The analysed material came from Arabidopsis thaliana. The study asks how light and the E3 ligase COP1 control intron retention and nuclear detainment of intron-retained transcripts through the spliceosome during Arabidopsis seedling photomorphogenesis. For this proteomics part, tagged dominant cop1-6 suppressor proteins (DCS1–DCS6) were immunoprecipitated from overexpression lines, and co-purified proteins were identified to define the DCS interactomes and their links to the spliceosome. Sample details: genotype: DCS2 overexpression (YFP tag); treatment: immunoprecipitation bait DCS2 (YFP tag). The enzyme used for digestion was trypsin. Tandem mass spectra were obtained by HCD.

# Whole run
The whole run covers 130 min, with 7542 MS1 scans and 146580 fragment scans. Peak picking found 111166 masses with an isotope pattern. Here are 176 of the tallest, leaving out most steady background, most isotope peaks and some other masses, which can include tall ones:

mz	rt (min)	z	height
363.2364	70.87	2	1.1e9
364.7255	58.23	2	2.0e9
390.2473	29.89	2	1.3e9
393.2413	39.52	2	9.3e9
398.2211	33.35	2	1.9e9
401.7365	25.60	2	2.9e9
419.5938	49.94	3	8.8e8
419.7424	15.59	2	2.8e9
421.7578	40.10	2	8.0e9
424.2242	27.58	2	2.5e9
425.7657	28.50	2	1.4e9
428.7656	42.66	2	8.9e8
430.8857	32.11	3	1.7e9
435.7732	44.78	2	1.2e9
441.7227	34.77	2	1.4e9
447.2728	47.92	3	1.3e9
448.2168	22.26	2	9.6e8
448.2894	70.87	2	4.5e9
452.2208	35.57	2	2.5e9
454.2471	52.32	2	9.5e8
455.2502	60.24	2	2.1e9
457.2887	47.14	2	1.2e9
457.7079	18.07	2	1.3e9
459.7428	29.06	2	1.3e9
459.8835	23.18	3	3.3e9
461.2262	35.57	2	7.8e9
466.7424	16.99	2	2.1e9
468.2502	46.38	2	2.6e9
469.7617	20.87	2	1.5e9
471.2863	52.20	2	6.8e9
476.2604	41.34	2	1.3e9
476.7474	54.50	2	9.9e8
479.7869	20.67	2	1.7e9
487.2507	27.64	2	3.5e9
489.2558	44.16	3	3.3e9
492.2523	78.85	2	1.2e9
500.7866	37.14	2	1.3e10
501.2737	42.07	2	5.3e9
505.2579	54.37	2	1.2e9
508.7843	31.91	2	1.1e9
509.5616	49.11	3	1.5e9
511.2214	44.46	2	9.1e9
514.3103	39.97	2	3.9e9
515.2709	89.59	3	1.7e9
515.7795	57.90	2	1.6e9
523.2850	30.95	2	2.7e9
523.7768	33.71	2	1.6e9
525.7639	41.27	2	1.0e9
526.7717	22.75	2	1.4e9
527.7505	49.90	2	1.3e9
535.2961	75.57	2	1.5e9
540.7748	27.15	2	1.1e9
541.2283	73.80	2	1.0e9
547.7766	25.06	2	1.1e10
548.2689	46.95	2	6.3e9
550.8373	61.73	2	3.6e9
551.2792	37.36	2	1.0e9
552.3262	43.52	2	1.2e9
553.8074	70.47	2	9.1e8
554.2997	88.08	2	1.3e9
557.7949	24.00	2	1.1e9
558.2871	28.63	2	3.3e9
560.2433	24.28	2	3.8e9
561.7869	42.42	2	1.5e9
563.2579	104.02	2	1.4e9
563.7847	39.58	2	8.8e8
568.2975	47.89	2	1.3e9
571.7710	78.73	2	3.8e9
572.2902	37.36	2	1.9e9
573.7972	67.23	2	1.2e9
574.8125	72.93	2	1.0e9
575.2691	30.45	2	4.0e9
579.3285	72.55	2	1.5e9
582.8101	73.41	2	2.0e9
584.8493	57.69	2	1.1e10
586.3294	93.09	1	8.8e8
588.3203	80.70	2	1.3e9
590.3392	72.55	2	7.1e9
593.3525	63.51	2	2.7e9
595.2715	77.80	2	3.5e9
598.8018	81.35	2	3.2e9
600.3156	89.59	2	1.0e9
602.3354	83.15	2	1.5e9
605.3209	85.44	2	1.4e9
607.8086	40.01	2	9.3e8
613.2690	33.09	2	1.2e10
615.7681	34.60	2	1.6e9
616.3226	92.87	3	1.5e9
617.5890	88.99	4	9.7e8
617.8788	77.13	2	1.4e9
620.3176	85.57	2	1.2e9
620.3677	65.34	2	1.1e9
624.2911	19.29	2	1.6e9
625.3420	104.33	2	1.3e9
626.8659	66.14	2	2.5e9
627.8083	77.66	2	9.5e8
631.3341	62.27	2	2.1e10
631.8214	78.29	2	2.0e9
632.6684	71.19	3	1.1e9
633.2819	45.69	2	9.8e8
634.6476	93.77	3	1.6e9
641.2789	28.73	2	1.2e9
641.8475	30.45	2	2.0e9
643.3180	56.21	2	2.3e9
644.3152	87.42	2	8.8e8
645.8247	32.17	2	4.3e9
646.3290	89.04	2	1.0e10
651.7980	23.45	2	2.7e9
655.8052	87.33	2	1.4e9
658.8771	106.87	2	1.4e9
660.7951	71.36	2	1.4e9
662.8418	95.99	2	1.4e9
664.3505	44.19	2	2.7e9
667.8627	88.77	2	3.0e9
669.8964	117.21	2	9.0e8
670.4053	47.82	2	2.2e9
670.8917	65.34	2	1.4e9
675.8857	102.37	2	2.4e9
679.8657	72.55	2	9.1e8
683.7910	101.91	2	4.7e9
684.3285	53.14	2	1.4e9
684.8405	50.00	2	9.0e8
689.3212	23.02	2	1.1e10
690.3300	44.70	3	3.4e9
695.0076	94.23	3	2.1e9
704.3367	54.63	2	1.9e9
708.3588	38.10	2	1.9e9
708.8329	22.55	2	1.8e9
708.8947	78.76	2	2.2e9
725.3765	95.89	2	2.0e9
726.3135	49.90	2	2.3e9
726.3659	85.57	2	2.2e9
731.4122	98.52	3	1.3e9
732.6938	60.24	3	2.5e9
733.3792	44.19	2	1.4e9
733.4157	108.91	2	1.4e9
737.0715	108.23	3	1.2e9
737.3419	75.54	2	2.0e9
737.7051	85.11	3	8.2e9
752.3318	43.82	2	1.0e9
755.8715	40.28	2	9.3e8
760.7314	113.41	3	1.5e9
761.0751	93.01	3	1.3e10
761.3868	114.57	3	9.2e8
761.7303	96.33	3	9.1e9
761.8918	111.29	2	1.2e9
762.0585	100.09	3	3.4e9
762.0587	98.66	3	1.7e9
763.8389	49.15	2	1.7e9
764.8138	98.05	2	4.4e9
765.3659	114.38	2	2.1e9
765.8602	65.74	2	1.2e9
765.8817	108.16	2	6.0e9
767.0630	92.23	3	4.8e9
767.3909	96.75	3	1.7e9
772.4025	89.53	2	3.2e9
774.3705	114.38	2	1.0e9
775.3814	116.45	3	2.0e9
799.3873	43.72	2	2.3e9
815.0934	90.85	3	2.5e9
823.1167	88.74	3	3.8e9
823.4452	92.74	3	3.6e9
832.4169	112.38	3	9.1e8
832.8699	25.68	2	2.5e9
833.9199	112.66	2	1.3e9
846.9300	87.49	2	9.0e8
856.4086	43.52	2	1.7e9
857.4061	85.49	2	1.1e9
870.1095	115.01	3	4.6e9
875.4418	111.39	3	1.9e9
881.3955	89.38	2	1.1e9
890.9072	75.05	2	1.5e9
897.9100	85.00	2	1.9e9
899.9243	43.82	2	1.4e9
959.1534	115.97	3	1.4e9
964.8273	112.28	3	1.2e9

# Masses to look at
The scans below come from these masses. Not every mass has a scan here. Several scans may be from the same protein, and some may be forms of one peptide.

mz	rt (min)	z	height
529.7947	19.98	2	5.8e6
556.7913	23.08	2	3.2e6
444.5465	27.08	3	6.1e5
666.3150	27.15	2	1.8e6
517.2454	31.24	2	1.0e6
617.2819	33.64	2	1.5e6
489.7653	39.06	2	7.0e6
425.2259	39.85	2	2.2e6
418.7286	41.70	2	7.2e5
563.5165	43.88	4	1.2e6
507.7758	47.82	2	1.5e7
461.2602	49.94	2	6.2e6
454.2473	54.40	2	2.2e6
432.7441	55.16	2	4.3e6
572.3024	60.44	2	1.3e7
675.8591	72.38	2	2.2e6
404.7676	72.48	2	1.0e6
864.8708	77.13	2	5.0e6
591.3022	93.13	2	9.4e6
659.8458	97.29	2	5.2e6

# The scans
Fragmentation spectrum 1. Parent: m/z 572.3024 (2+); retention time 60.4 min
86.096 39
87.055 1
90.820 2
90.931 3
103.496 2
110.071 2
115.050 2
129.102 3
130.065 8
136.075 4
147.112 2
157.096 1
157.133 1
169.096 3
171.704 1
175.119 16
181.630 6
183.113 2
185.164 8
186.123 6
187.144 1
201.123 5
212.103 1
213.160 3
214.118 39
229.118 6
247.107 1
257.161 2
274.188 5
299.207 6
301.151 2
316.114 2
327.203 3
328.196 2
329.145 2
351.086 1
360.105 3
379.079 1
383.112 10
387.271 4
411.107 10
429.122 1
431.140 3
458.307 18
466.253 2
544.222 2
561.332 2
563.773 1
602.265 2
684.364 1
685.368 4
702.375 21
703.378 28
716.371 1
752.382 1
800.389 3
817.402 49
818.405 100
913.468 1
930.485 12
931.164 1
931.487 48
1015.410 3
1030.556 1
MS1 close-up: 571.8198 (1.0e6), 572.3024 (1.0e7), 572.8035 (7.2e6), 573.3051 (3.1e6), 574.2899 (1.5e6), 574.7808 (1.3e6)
Marked peaks:
ion	m/z
immonium L/I	86.096
a2	87.055
b2	115.050
GV-28 internal	129.102
GV internal	157.096
y1	175.119
VI-28 internal	185.164
a3	186.123
ID-28 internal	201.123
VI internal	213.160
b3	214.118
ID internal	229.118
y2-17	257.161
y2	274.188
a4	299.207
EDA internal	316.114
b4	327.203
DED internal	360.105
y3	387.271
DEDA internal	431.140
y4	458.307
y6-18	684.364
y6	702.375
y7	817.402
y8-17	913.468
y8	930.485
Leading candidate: GGVIDEDALVR
Est. probability: 99%
Protein: D-3-phosphoglycerate dehydrogenase 1, chloroplastic (PGDH1, O49485) (or a close relative)

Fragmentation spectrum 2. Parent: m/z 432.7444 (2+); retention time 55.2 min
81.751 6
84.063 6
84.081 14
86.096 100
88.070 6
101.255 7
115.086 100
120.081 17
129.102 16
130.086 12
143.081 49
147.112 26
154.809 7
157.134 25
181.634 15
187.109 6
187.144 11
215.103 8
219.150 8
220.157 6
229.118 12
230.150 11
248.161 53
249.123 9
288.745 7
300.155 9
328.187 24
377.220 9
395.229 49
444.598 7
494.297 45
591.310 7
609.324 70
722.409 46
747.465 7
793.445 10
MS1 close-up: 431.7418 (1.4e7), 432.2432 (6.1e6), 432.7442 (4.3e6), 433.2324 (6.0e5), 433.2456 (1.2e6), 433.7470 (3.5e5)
Marked peaks:
ion	m/z
immonium K-17	84.081
immonium L/I	86.096
a2	115.086
immonium F	120.081
y1-18	129.102
y1-17	130.086
b2	143.081
y1	147.112
DV-28 internal	187.109
DV internal	215.103
LD internal	229.118
y2-18	230.150
y2	248.161
FT internal	249.123
ALD internal	300.155
LDV internal	328.187
y3-18	377.220
y3	395.229
y4	494.297
y5-18	591.310
y5	609.324
y6	722.409
y7	793.445
Leading candidate: AALDVFTK
Est. probability: 99%
Protein: D-3-phosphoglycerate dehydrogenase 1, chloroplastic (PGDH1, O49485)

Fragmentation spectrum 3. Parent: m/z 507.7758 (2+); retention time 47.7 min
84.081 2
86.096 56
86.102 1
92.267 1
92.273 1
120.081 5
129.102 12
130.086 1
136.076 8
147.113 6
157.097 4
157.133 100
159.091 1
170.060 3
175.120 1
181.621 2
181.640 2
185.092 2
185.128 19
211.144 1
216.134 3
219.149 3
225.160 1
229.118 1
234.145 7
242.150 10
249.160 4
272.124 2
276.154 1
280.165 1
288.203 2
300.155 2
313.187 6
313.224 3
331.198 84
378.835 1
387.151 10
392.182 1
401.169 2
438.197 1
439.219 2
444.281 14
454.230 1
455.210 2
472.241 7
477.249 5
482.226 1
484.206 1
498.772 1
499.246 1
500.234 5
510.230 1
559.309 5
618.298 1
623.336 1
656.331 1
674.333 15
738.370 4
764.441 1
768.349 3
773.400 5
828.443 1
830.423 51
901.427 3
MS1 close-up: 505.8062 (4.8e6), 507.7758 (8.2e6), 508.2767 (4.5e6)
Marked peaks:
ion	m/z
immonium K-17	84.081
immonium L/I	86.096
y1-18	129.102
y1-17	130.086
y1	147.113
GV internal	157.097
a2	157.133
PS internal	185.092
b2	185.128
IP internal	211.144
y2-18	216.134
DI internal	229.118
y2	234.145
b3	242.150
GVD internal	272.124
y3-18	313.187
y3	331.198
GVDD internal	387.151
y4	444.281
parent-18^2	498.772
y5	559.309
y6-18	656.331
y6	674.333
y7	773.400
y8	830.423
Leading candidate: AIGVDDIPSK
Est. probability: 99%
Protein: D-3-phosphoglycerate dehydrogenase 1, chloroplastic (PGDH1, O49485)

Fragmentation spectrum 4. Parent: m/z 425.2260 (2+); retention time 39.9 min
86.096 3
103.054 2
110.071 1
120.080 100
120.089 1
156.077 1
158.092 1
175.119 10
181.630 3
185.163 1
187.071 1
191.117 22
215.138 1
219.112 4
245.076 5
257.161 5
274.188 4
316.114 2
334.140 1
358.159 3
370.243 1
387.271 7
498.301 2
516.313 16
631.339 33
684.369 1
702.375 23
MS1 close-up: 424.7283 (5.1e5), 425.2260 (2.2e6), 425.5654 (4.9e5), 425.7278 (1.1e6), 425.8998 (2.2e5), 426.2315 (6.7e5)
Marked peaks:
ion	m/z
immonium L/I	86.096
immonium F	120.080
y1-17	158.092
y1	175.119
AD internal	187.071
a2	191.117
b2	219.112
DE internal	245.076
y2-17	257.161
y2	274.188
ADE internal	316.114
b3	334.140
DEI internal	358.159
y3-17	370.243
y3	387.271
y4-18	498.301
y4	516.313
y5	631.339
y6-18	684.369
y6	702.375
Leading candidate: FADEIVR
Est. probability: 99%
Protein: hypothetical protein (AT9943_LOCUS13806, A0A7G2ERY8)

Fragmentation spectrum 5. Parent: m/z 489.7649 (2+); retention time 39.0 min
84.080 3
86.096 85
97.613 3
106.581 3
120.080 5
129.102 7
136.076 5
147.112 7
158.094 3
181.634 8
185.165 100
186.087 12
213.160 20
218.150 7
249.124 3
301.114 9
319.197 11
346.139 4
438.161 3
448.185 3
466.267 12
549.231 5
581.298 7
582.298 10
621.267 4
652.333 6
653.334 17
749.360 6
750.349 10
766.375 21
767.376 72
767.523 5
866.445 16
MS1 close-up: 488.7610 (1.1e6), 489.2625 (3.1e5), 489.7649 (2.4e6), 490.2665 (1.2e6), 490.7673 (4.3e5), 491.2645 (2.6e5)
Marked peaks:
ion	m/z
immonium K-17	84.080
immonium L/I	86.096
immonium F	120.080
y1-18	129.102
y1	147.112
NA-28 internal	158.094
a2	185.165
NA internal	186.087
b2	213.160
y2	218.150
FT internal	249.124
NAD internal	301.114
y3	319.197
NADF internal	448.185
y4	466.267
y5	581.298
y6	652.333
y7	766.375
Leading candidate: LVNADFTAK
Est. probability: 99%
Protein: D-3-phosphoglycerate dehydrogenase 1, chloroplastic (PGDH1, O49485)

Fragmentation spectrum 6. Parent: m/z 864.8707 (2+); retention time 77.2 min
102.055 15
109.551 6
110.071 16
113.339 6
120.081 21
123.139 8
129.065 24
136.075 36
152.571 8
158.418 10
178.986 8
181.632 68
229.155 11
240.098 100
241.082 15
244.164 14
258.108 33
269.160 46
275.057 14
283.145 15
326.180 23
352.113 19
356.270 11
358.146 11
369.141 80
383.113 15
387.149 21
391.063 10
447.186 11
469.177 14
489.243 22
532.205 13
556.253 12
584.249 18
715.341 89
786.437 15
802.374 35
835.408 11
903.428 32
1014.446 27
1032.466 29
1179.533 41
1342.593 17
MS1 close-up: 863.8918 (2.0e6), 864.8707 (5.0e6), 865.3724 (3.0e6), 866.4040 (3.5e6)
Marked peaks:
ion	m/z
a1	102.055
immonium H	110.071
immonium F	120.081
immonium Y	136.075
b2-18	240.098
b2-17	241.082
b2	258.108
y2	269.160
y3	326.180
b3-18	369.141
b3	387.149
PEYG internal	447.186
y4	489.243
b4-18	532.205
PEYGH internal	584.249
y6	715.341
y7	802.374
y8	903.428
y9-18	1014.446
y9	1032.466
y10	1179.533
y11	1342.593
Leading candidate: EQEYFETSPEYGHL
Est. probability: 99%
Protein: Phragmoplastin DRP1C (DRP1C, Q8LF21)

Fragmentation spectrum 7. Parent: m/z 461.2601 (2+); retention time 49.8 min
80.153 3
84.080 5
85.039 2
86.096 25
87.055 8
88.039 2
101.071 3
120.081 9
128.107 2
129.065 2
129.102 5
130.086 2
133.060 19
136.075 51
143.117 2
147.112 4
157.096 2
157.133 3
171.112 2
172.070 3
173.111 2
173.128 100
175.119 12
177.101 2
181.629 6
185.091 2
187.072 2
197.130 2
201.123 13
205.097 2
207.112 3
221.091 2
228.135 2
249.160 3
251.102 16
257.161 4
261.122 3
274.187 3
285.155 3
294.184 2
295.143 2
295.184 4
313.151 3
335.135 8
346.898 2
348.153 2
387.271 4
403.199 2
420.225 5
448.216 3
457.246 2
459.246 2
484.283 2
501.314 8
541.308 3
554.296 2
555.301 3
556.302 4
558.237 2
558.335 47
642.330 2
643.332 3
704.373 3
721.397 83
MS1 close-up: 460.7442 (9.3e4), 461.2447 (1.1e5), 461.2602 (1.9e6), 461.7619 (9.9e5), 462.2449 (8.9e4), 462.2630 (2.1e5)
Marked peaks:
ion	m/z
immonium L/I	86.096
immonium N	87.055
immonium Y	136.075
GN internal	172.070
a2	173.128
y1	175.119
b2	201.123
YG internal	221.091
NI internal	228.135
y2-17	257.161
y2	274.187
GNI internal	285.155
YGN internal	335.135
y3	387.271
b4-18	403.199
LYGN internal	448.216
y4-17	484.283
y4	501.314
y5-17	541.308
y5	558.335
y6-17	704.373
y6	721.397
Leading candidate: SLYGNIVR
Est. probability: 99%
Protein: Polypyrimidine tract-binding protein homolog 3 (At1g43190, Q6ICX4)

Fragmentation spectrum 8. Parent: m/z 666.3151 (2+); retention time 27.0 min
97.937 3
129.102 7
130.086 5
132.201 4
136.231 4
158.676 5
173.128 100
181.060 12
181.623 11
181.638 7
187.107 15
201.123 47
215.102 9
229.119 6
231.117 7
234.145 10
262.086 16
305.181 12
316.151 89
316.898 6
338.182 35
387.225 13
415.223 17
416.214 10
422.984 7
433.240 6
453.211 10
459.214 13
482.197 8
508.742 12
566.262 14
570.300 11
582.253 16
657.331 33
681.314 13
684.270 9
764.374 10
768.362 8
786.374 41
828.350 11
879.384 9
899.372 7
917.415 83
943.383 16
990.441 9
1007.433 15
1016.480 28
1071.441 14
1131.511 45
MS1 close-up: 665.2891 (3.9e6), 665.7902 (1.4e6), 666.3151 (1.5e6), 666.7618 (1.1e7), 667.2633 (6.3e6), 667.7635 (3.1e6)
Marked peaks:
ion	m/z
y1-18	129.102
y1-17	130.086
a2	173.128
DV-28 internal	187.107
b2	201.123
DV internal	215.102
LD internal	229.119
VM internal	231.117
y2	234.145
y3	305.181
b3	316.151
a4	387.225
b4	415.223
y4-17	416.214
y4	433.240
y8^2	459.214
ESHQ internal	482.197
y9^2	508.742
y10^2	566.262
y5	570.300
y6	657.331
y7-18	768.362
y7	786.374
y8	917.415
y9	1016.480
y10	1131.511
Leading candidate: SLDVMESHQASK
Est. probability: 99%
Protein: 4-hydroxy-tetrahydrodipicolinate reductase 1, chloroplastic (DAPB1, O80574)

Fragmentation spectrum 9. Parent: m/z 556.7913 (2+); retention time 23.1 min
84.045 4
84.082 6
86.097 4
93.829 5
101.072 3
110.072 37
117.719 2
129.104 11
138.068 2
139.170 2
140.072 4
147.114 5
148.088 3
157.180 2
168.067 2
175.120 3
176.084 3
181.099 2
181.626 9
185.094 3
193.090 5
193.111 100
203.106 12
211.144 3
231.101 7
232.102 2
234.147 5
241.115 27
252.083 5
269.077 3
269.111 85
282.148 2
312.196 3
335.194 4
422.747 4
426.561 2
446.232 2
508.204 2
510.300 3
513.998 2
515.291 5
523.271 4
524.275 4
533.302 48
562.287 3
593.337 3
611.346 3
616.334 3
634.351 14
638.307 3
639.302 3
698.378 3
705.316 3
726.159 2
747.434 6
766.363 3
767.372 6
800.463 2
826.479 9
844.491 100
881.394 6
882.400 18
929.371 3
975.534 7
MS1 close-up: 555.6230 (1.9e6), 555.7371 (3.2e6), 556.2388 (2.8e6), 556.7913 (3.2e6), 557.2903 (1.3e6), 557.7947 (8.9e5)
Marked peaks:
ion	m/z
immonium K-17	84.082
immonium L/I	86.097
immonium H	110.072
y1-18	129.104
y1	147.114
TT-18 internal	185.094
TT internal	203.106
y2	234.147
a2	241.115
b2	269.111
PLT internal	312.196
y3	335.194
y8^2	422.747
PLTPT internal	510.300
y5-18	515.291
y5	533.302
b5-18	562.287
PLTPTT internal	611.346
y6-18	616.334
y6	634.351
y7	747.434
y8-18	826.479
y8	844.491
y9	975.534
Leading candidate: HMPLTPTTSK
Est. probability: 99%
Protein: D-3-phosphoglycerate dehydrogenase 1, chloroplastic (PGDH1, O49485)

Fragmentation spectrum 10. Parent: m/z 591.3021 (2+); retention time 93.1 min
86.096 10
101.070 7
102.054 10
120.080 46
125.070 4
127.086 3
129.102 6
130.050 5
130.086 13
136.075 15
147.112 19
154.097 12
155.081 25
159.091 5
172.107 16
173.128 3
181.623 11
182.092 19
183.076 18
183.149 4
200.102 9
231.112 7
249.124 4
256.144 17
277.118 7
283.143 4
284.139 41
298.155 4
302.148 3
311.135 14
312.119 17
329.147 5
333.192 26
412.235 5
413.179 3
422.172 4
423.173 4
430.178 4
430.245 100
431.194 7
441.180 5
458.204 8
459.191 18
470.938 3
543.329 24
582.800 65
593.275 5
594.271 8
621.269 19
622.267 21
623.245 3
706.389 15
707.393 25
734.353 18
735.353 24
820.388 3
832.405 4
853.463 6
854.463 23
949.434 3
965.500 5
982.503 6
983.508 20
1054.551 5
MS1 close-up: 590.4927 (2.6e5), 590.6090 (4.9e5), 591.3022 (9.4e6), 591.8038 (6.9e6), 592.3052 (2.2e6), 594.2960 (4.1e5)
Marked peaks:
ion	m/z
immonium L/I	86.096
a1	101.070
immonium E	102.054
immonium F	120.080
y1-18	129.102
y1-17	130.086
immonium Y	136.075
y1	147.112
immonium W	159.091
a2	172.107
b2-18	182.092
b2-17	183.076
b2	200.102
EF-28 internal	249.124
PW-28 internal	256.144
EF internal	277.118
PW internal	284.139
b3-18	311.135
b3-17	312.119
b3	329.147
y2	333.192
y3-18	412.235
y3	430.245
b4-18	458.204
b4-17	459.191
y4	543.329
parent-17^2	582.800
b5-18	621.269
y5	706.389
b6-18	734.353
y6	853.463
y7	982.503
Leading candidate: QAEFYLPWK
Est. probability: 99%
Protein: NADH dehydrogenase [ubiquinone] 1 beta subcomplex subunit 7 (At2g02050, Q9SKC9)

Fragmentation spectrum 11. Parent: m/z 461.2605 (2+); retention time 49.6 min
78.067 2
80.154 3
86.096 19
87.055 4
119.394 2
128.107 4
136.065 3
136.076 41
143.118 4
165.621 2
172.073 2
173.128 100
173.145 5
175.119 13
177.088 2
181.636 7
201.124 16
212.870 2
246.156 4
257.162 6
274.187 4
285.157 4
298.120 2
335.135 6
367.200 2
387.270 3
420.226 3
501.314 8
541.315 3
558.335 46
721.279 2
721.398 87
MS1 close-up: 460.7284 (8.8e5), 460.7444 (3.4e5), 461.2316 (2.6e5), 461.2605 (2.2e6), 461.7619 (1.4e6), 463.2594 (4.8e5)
The same precursor as scan 7 and at about the same time. Shared peaks include that scan's b2, y1, y2, y3, y4, y5 and y6.
Marked peaks:
ion	m/z
immonium L/I	86.096
immonium N	87.055
immonium Y	136.076
GN internal	172.073
a2	173.128
y1	175.119
b2	201.124
y2-17	257.162
y2	274.187
GNI internal	285.157
YGN internal	335.135
y3	387.270
y4	501.314
y5	558.335
y6	721.398
Leading candidate: SLYGNIVR
Est. probability: 99%
Protein: Polypyrimidine tract-binding protein homolog 3 (At1g43190, Q6ICX4)

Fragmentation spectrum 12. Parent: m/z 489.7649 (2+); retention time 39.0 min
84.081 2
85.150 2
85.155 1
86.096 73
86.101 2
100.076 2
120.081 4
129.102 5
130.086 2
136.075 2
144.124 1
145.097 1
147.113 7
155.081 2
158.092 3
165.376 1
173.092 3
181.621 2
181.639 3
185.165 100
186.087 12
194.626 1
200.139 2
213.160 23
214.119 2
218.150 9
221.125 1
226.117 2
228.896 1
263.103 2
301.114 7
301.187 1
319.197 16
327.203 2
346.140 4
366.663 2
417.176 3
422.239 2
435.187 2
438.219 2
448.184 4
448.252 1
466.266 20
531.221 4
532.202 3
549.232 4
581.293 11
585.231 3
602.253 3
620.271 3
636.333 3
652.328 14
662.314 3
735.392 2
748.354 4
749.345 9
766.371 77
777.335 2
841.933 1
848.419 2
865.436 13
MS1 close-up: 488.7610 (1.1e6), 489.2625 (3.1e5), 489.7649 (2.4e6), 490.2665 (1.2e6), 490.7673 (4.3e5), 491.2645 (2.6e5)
Same precursor as scan 5 and at about the same time. Shared peaks include scan 5's b2, y1, y2, y3, y4, y5, y6 and y7.
Marked peaks:
ion	m/z
immonium K-17	84.081
immonium L/I	86.096
immonium F	120.081
y1-18	129.102
y1-17	130.086
TA-28 internal	145.097
y1	147.113
TA-18 internal	155.081
NA-28 internal	158.092
TA internal	173.092
a2	185.165
NA internal	186.087
y2-18	200.139
b2	213.160
VN internal	214.119
y2	218.150
DF internal	263.103
NAD internal	301.114
y3-18	301.187
y3	319.197
b3	327.203
ADFT internal	435.187
NADF internal	448.184
y4-18	448.252
y4	466.266
y5	581.293
y6	652.328
y7-18	748.354
y7-17	749.345
y7	766.371
y8-17	848.419
y8	865.436
Leading candidate: LVNADFTAK
Est. probability: 99%
Protein: D-3-phosphoglycerate dehydrogenase 1, chloroplastic (PGDH1, O49485)

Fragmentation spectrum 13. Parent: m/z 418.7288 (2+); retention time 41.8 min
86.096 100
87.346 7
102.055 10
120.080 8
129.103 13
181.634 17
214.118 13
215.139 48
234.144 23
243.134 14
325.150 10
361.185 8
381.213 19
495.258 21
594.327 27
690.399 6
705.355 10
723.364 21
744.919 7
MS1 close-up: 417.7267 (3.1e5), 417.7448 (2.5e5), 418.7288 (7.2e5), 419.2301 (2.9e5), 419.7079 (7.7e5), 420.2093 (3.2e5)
Marked peaks:
ion	m/z
immonium L/I	86.096
immonium E	102.055
immonium F	120.080
y1-18	129.103
VN internal	214.118
a2	215.139
y2	234.144
b2	243.134
VNF internal	361.185
y3	381.213
y4	495.258
y5	594.327
y6-18	705.355
y6	723.364
Leading candidate: LEVNFSK
Est. probability: 98%
Protein: Polypyrimidine tract-binding protein homolog 3 (At1g43190, Q6ICX4)

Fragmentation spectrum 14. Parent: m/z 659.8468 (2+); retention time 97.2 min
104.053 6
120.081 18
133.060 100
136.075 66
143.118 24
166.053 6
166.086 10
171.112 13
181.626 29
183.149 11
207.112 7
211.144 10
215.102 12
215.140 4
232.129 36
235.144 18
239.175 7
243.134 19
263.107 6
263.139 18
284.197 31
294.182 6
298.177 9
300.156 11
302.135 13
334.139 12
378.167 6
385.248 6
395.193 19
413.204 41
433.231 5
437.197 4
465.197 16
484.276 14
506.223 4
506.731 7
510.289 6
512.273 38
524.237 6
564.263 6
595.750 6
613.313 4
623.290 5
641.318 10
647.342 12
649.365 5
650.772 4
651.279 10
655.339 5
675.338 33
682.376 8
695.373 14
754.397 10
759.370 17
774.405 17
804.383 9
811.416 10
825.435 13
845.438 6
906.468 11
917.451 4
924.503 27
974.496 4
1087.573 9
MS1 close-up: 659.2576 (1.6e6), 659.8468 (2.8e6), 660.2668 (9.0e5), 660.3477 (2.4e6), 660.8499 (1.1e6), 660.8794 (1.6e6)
Marked peaks:
ion	m/z
y1	133.060
immonium Y	136.075
a2	143.118
b2	171.112
y2-17	215.102
y2	232.129
b3	284.197
PIS internal	298.177
SDV internal	302.135
y3-17	378.167
y3	395.193
PISD internal	413.204
SDVY internal	465.197
b5	510.289
PISDV internal	512.273
PISDVY internal	675.338
b8	825.435
b9	924.503
b10	1087.573
Leading candidate: GIIEPISDVYVN
Est. probability: 99%
Protein: D-3-phosphoglycerate dehydrogenase 1, chloroplastic (PGDH1, O49485)

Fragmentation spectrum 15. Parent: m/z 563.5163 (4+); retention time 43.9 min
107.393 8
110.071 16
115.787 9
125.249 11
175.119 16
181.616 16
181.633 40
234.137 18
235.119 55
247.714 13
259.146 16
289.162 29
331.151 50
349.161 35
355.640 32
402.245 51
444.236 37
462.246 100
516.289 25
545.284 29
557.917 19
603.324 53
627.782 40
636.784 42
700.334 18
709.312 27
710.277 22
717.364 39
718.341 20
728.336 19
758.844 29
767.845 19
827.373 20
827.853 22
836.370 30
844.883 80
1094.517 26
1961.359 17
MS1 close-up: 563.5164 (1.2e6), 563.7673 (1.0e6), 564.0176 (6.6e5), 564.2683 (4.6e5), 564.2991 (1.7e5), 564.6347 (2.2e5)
Marked peaks:
ion	m/z
immonium H	110.071
y1	175.119
b2	235.119
y2	289.162
b3-18	331.151
b3	349.161
y3	402.245
b4-18	444.236
b4	462.246
y4	516.289
b5-18	545.284
y5	603.324
b12-18^2	627.782
b12^2	636.784
b7-17	700.334
b13-18^2	709.312
b7	717.364
b14-18^2	758.844
b14^2	767.845
y15-17^2	836.370
y15^2	844.883
y9	1094.517
Leading candidate: HPNITPGTDSHDYVNSNLNR
Est. probability: 99%
Protein: Polypyrimidine tract-binding protein homolog 3 (At1g43190, Q6ICX4)

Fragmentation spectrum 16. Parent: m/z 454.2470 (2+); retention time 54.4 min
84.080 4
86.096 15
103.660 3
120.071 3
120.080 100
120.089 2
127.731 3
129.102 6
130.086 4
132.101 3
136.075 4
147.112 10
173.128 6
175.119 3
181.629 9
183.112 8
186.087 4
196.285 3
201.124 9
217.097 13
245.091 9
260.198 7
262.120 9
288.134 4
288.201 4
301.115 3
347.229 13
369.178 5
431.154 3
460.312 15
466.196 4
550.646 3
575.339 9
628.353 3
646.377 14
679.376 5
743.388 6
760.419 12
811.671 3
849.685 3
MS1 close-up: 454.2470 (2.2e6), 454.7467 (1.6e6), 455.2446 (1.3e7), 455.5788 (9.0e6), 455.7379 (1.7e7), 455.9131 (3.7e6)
Marked peaks:
ion	m/z
immonium K-17	84.080
immonium L/I	86.096
immonium F	120.080
y1-18	129.102
y1-17	130.086
y1	147.112
IS-28 internal	173.128
IS-18 internal	183.112
NA internal	186.087
IS internal	201.124
b2-17	245.091
y2	260.198
b2	262.120
NAD internal	301.115
y3	347.229
b4-17	431.154
y4	460.312
y5	575.339
y6	646.377
y7-17	743.388
y7	760.419
Leading candidate: FNADISLK
Est. probability: 99%
Protein: UDP-glycosyltransferase TURAN (TUN, Q8L7M0)

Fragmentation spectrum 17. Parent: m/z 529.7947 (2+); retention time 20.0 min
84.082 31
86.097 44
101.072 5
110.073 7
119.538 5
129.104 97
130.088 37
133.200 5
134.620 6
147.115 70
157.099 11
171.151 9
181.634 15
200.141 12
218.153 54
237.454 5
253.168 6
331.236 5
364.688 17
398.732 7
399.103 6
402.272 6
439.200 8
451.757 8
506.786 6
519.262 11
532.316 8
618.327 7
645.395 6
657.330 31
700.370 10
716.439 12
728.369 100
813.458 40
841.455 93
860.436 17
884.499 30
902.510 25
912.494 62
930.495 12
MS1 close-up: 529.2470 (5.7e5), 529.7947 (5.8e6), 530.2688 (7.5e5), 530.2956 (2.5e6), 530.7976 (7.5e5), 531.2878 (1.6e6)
Marked peaks:
ion	m/z
immonium K-17	84.082
immonium L/I	86.097
y1-18	129.104
y1-17	130.088
y1	147.115
y2-18	200.141
y2	218.153
b2-17	253.168
y3	331.236
b6^2	364.688
b5	657.330
a6	700.370
b6	728.369
a7	813.458
b7	841.455
a8	884.499
b8	912.494
Leading candidate: IREEEALAK
Est. probability: 95%
Protein: NADH dehydrogenase [ubiquinone] 1 beta subcomplex subunit 7 (At2g02050, Q9SKC9)

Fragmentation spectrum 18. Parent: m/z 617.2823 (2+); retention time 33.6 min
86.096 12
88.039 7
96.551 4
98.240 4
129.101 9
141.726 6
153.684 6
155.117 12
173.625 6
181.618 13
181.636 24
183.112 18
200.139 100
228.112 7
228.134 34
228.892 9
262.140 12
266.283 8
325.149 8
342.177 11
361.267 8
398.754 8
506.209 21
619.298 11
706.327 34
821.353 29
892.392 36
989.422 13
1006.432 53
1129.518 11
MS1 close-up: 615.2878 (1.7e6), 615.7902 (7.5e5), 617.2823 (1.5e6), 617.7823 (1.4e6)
Marked peaks:
ion	m/z
immonium L/I	86.096
immonium D	88.039
y1-18	129.101
a2	200.139
b2	228.134
y2	262.140
b3-17	325.149
b3	342.177
y4	506.209
y5	619.298
y6	706.327
y7	821.353
y8	892.392
y9	1006.432
Leading candidate: NLNADSIDEDK
Est. probability: 99%
Protein: Polypyrimidine tract-binding protein homolog 3 (At1g43190, Q6ICX4)

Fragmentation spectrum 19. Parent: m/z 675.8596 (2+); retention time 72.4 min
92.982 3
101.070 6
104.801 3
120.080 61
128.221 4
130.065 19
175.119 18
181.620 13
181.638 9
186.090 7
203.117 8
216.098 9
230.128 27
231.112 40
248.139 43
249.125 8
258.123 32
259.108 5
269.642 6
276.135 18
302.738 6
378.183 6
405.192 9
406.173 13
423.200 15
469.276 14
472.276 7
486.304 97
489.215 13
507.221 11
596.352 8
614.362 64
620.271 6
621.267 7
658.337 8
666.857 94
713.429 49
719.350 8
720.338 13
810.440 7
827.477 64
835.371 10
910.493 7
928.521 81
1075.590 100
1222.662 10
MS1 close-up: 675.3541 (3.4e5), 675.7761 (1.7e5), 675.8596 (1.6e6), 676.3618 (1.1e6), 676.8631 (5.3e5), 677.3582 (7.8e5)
Marked peaks:
ion	m/z
a1	101.070
immonium F	120.080
y1	175.119
TN internal	216.098
FT-18 internal	231.112
a2	248.139
FT internal	249.125
b2-18	258.123
b2-17	259.108
b2	276.135
b3-18	405.192
b3-17	406.173
b3	423.200
y4-17	469.276
y4	486.304
b4-17	507.221
y5-18	596.352
y5	614.362
b5-17	621.267
parent-18^2	666.857
y6	713.429
b6-18	719.350
b6-17	720.338
y7-17	810.440
y7	827.477
y8	928.521
y9	1075.590
y10	1222.662
Leading candidate: QFFTNVQPTIR
Est. probability: 99%
Protein: Polypyrimidine tract-binding protein homolog 3 (At1g43190, Q6ICX4)

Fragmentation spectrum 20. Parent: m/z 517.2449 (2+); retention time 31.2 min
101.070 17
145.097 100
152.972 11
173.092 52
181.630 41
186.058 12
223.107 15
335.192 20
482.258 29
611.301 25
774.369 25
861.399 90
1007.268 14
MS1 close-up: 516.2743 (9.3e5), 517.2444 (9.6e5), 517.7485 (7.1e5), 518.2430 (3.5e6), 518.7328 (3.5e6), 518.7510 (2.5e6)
Marked peaks:
ion	m/z
a2	145.097
b2	173.092
y3	335.192
y4	482.258
y5	611.301
y6	774.369
y7	861.399
Leading candidate: TASYEFSTK
Est. probability: 99%
Protein: hypothetical protein (AT9943_LOCUS13806, A0A7G2ERY8)

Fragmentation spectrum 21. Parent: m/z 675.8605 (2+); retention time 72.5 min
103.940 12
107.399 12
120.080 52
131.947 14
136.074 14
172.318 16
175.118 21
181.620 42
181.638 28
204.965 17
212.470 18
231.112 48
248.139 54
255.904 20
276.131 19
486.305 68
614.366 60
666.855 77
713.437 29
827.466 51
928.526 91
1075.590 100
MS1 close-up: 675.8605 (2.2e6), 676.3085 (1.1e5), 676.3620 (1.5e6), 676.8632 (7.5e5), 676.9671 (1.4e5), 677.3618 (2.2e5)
Same precursor as scan 19 and at about the same time. The peaks in common include that scan's b2, y1, y4, y5, y6, y7, y8 and y9.
Marked peaks:
ion	m/z
immonium F	120.080
y1	175.118
a2	248.139
b2	276.131
y4	486.305
y5	614.366
parent-18^2	666.855
y6	713.437
y7	827.466
y8	928.526
y9	1075.590
Leading candidate: QFFTNVQPTIR
Est. probability: 99%
Protein: Polypyrimidine tract-binding protein homolog 3 (At1g43190, Q6ICX4)

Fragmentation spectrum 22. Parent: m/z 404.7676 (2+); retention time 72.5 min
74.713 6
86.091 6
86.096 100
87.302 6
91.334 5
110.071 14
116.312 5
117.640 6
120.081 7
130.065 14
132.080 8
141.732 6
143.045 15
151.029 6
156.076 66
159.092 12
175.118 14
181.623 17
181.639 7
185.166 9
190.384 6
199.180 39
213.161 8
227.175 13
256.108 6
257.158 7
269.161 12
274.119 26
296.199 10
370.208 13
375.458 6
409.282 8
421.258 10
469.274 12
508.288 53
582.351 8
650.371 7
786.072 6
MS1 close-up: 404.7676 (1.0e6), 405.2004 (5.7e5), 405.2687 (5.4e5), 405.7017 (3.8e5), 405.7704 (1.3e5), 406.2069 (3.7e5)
Marked peaks:
ion	m/z
immonium L/I	86.096
immonium H	110.071
y1	156.076
LV-28 internal	185.166
a2	199.180
LV internal	213.161
b2	227.175
y2	269.161
y3	370.208
y4	469.274
y5	582.351
Leading candidate: ILLVTIH
Est. probability: 98%
Protein: Polypyrimidine tract-binding protein homolog 3 (At1g43190, Q6ICX4)

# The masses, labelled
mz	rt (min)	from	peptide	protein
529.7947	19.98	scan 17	IREEEALAK	At2g02050
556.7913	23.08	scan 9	HMPLTPTTSK	PGDH1
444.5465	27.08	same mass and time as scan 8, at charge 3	SLDVMESHQASK	DAPB1
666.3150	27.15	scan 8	SLDVMESHQASK	DAPB1
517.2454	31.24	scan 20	TASYEFSTK	hypothetical protein (A0A7G2ERY8)
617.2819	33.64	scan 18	NLNADSIDEDK	At1g43190
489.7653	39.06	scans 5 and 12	LVNADFTAK	PGDH1
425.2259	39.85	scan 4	FADEIVR	hypothetical protein (A0A7G2ERY8)
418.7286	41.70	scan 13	LEVNFSK	At1g43190
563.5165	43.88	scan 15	HPNITPGTDSHDYVNSNLNR	At1g43190
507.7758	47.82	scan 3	AIGVDDIPSK	PGDH1
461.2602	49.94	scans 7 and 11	SLYGNIVR	At1g43190
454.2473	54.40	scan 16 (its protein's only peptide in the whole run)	FNADISLK	TUN (rests on one peptide)
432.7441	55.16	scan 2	AALDVFTK	PGDH1
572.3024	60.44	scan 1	GGVIDEDALVR	PGDH1 (or a close relative)
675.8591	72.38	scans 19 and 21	QFFTNVQPTIR	At1g43190
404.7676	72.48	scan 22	ILLVTIH	At1g43190
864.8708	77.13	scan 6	EQEYFETSPEYGHL	DRP1C
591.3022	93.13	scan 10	QAEFYLPWK	At2g02050
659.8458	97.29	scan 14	GIIEPISDVYVN	PGDH1

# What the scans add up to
- Scans 1, 2, 3, 5, 9, 12 and 14: 6 peptides of D-3-phosphoglycerate dehydrogenase 1, chloroplastic (PGDH1, O49485). These scans cover residues 261-270, 292-302, 312-319, 437-457 and 574-583 of its 603 residues. 1 of the peptides could also come from a close relative.
- Scans 4 and 20: 2 peptides of hypothetical protein (AT9943_LOCUS13806, A0A7G2ERY8). These scans cover residues 142-150 and 265-271 of its 513 residues.
- Scans 7, 11, 13, 15, 18, 19, 21 and 22: 6 peptides of Polypyrimidine tract-binding protein homolog 3 (At1g43190, Q6ICX4). These scans cover residues 59-69, 100-106, 251-261, 267-274 and 312-338 of its 432 residues.
- Scans 10 and 17: 2 peptides of NADH dehydrogenase [ubiquinone] 1 beta subcomplex subunit 7 (At2g02050, Q9SKC9). These scans cover residues 42-50 and 76-84 of its 103 residues.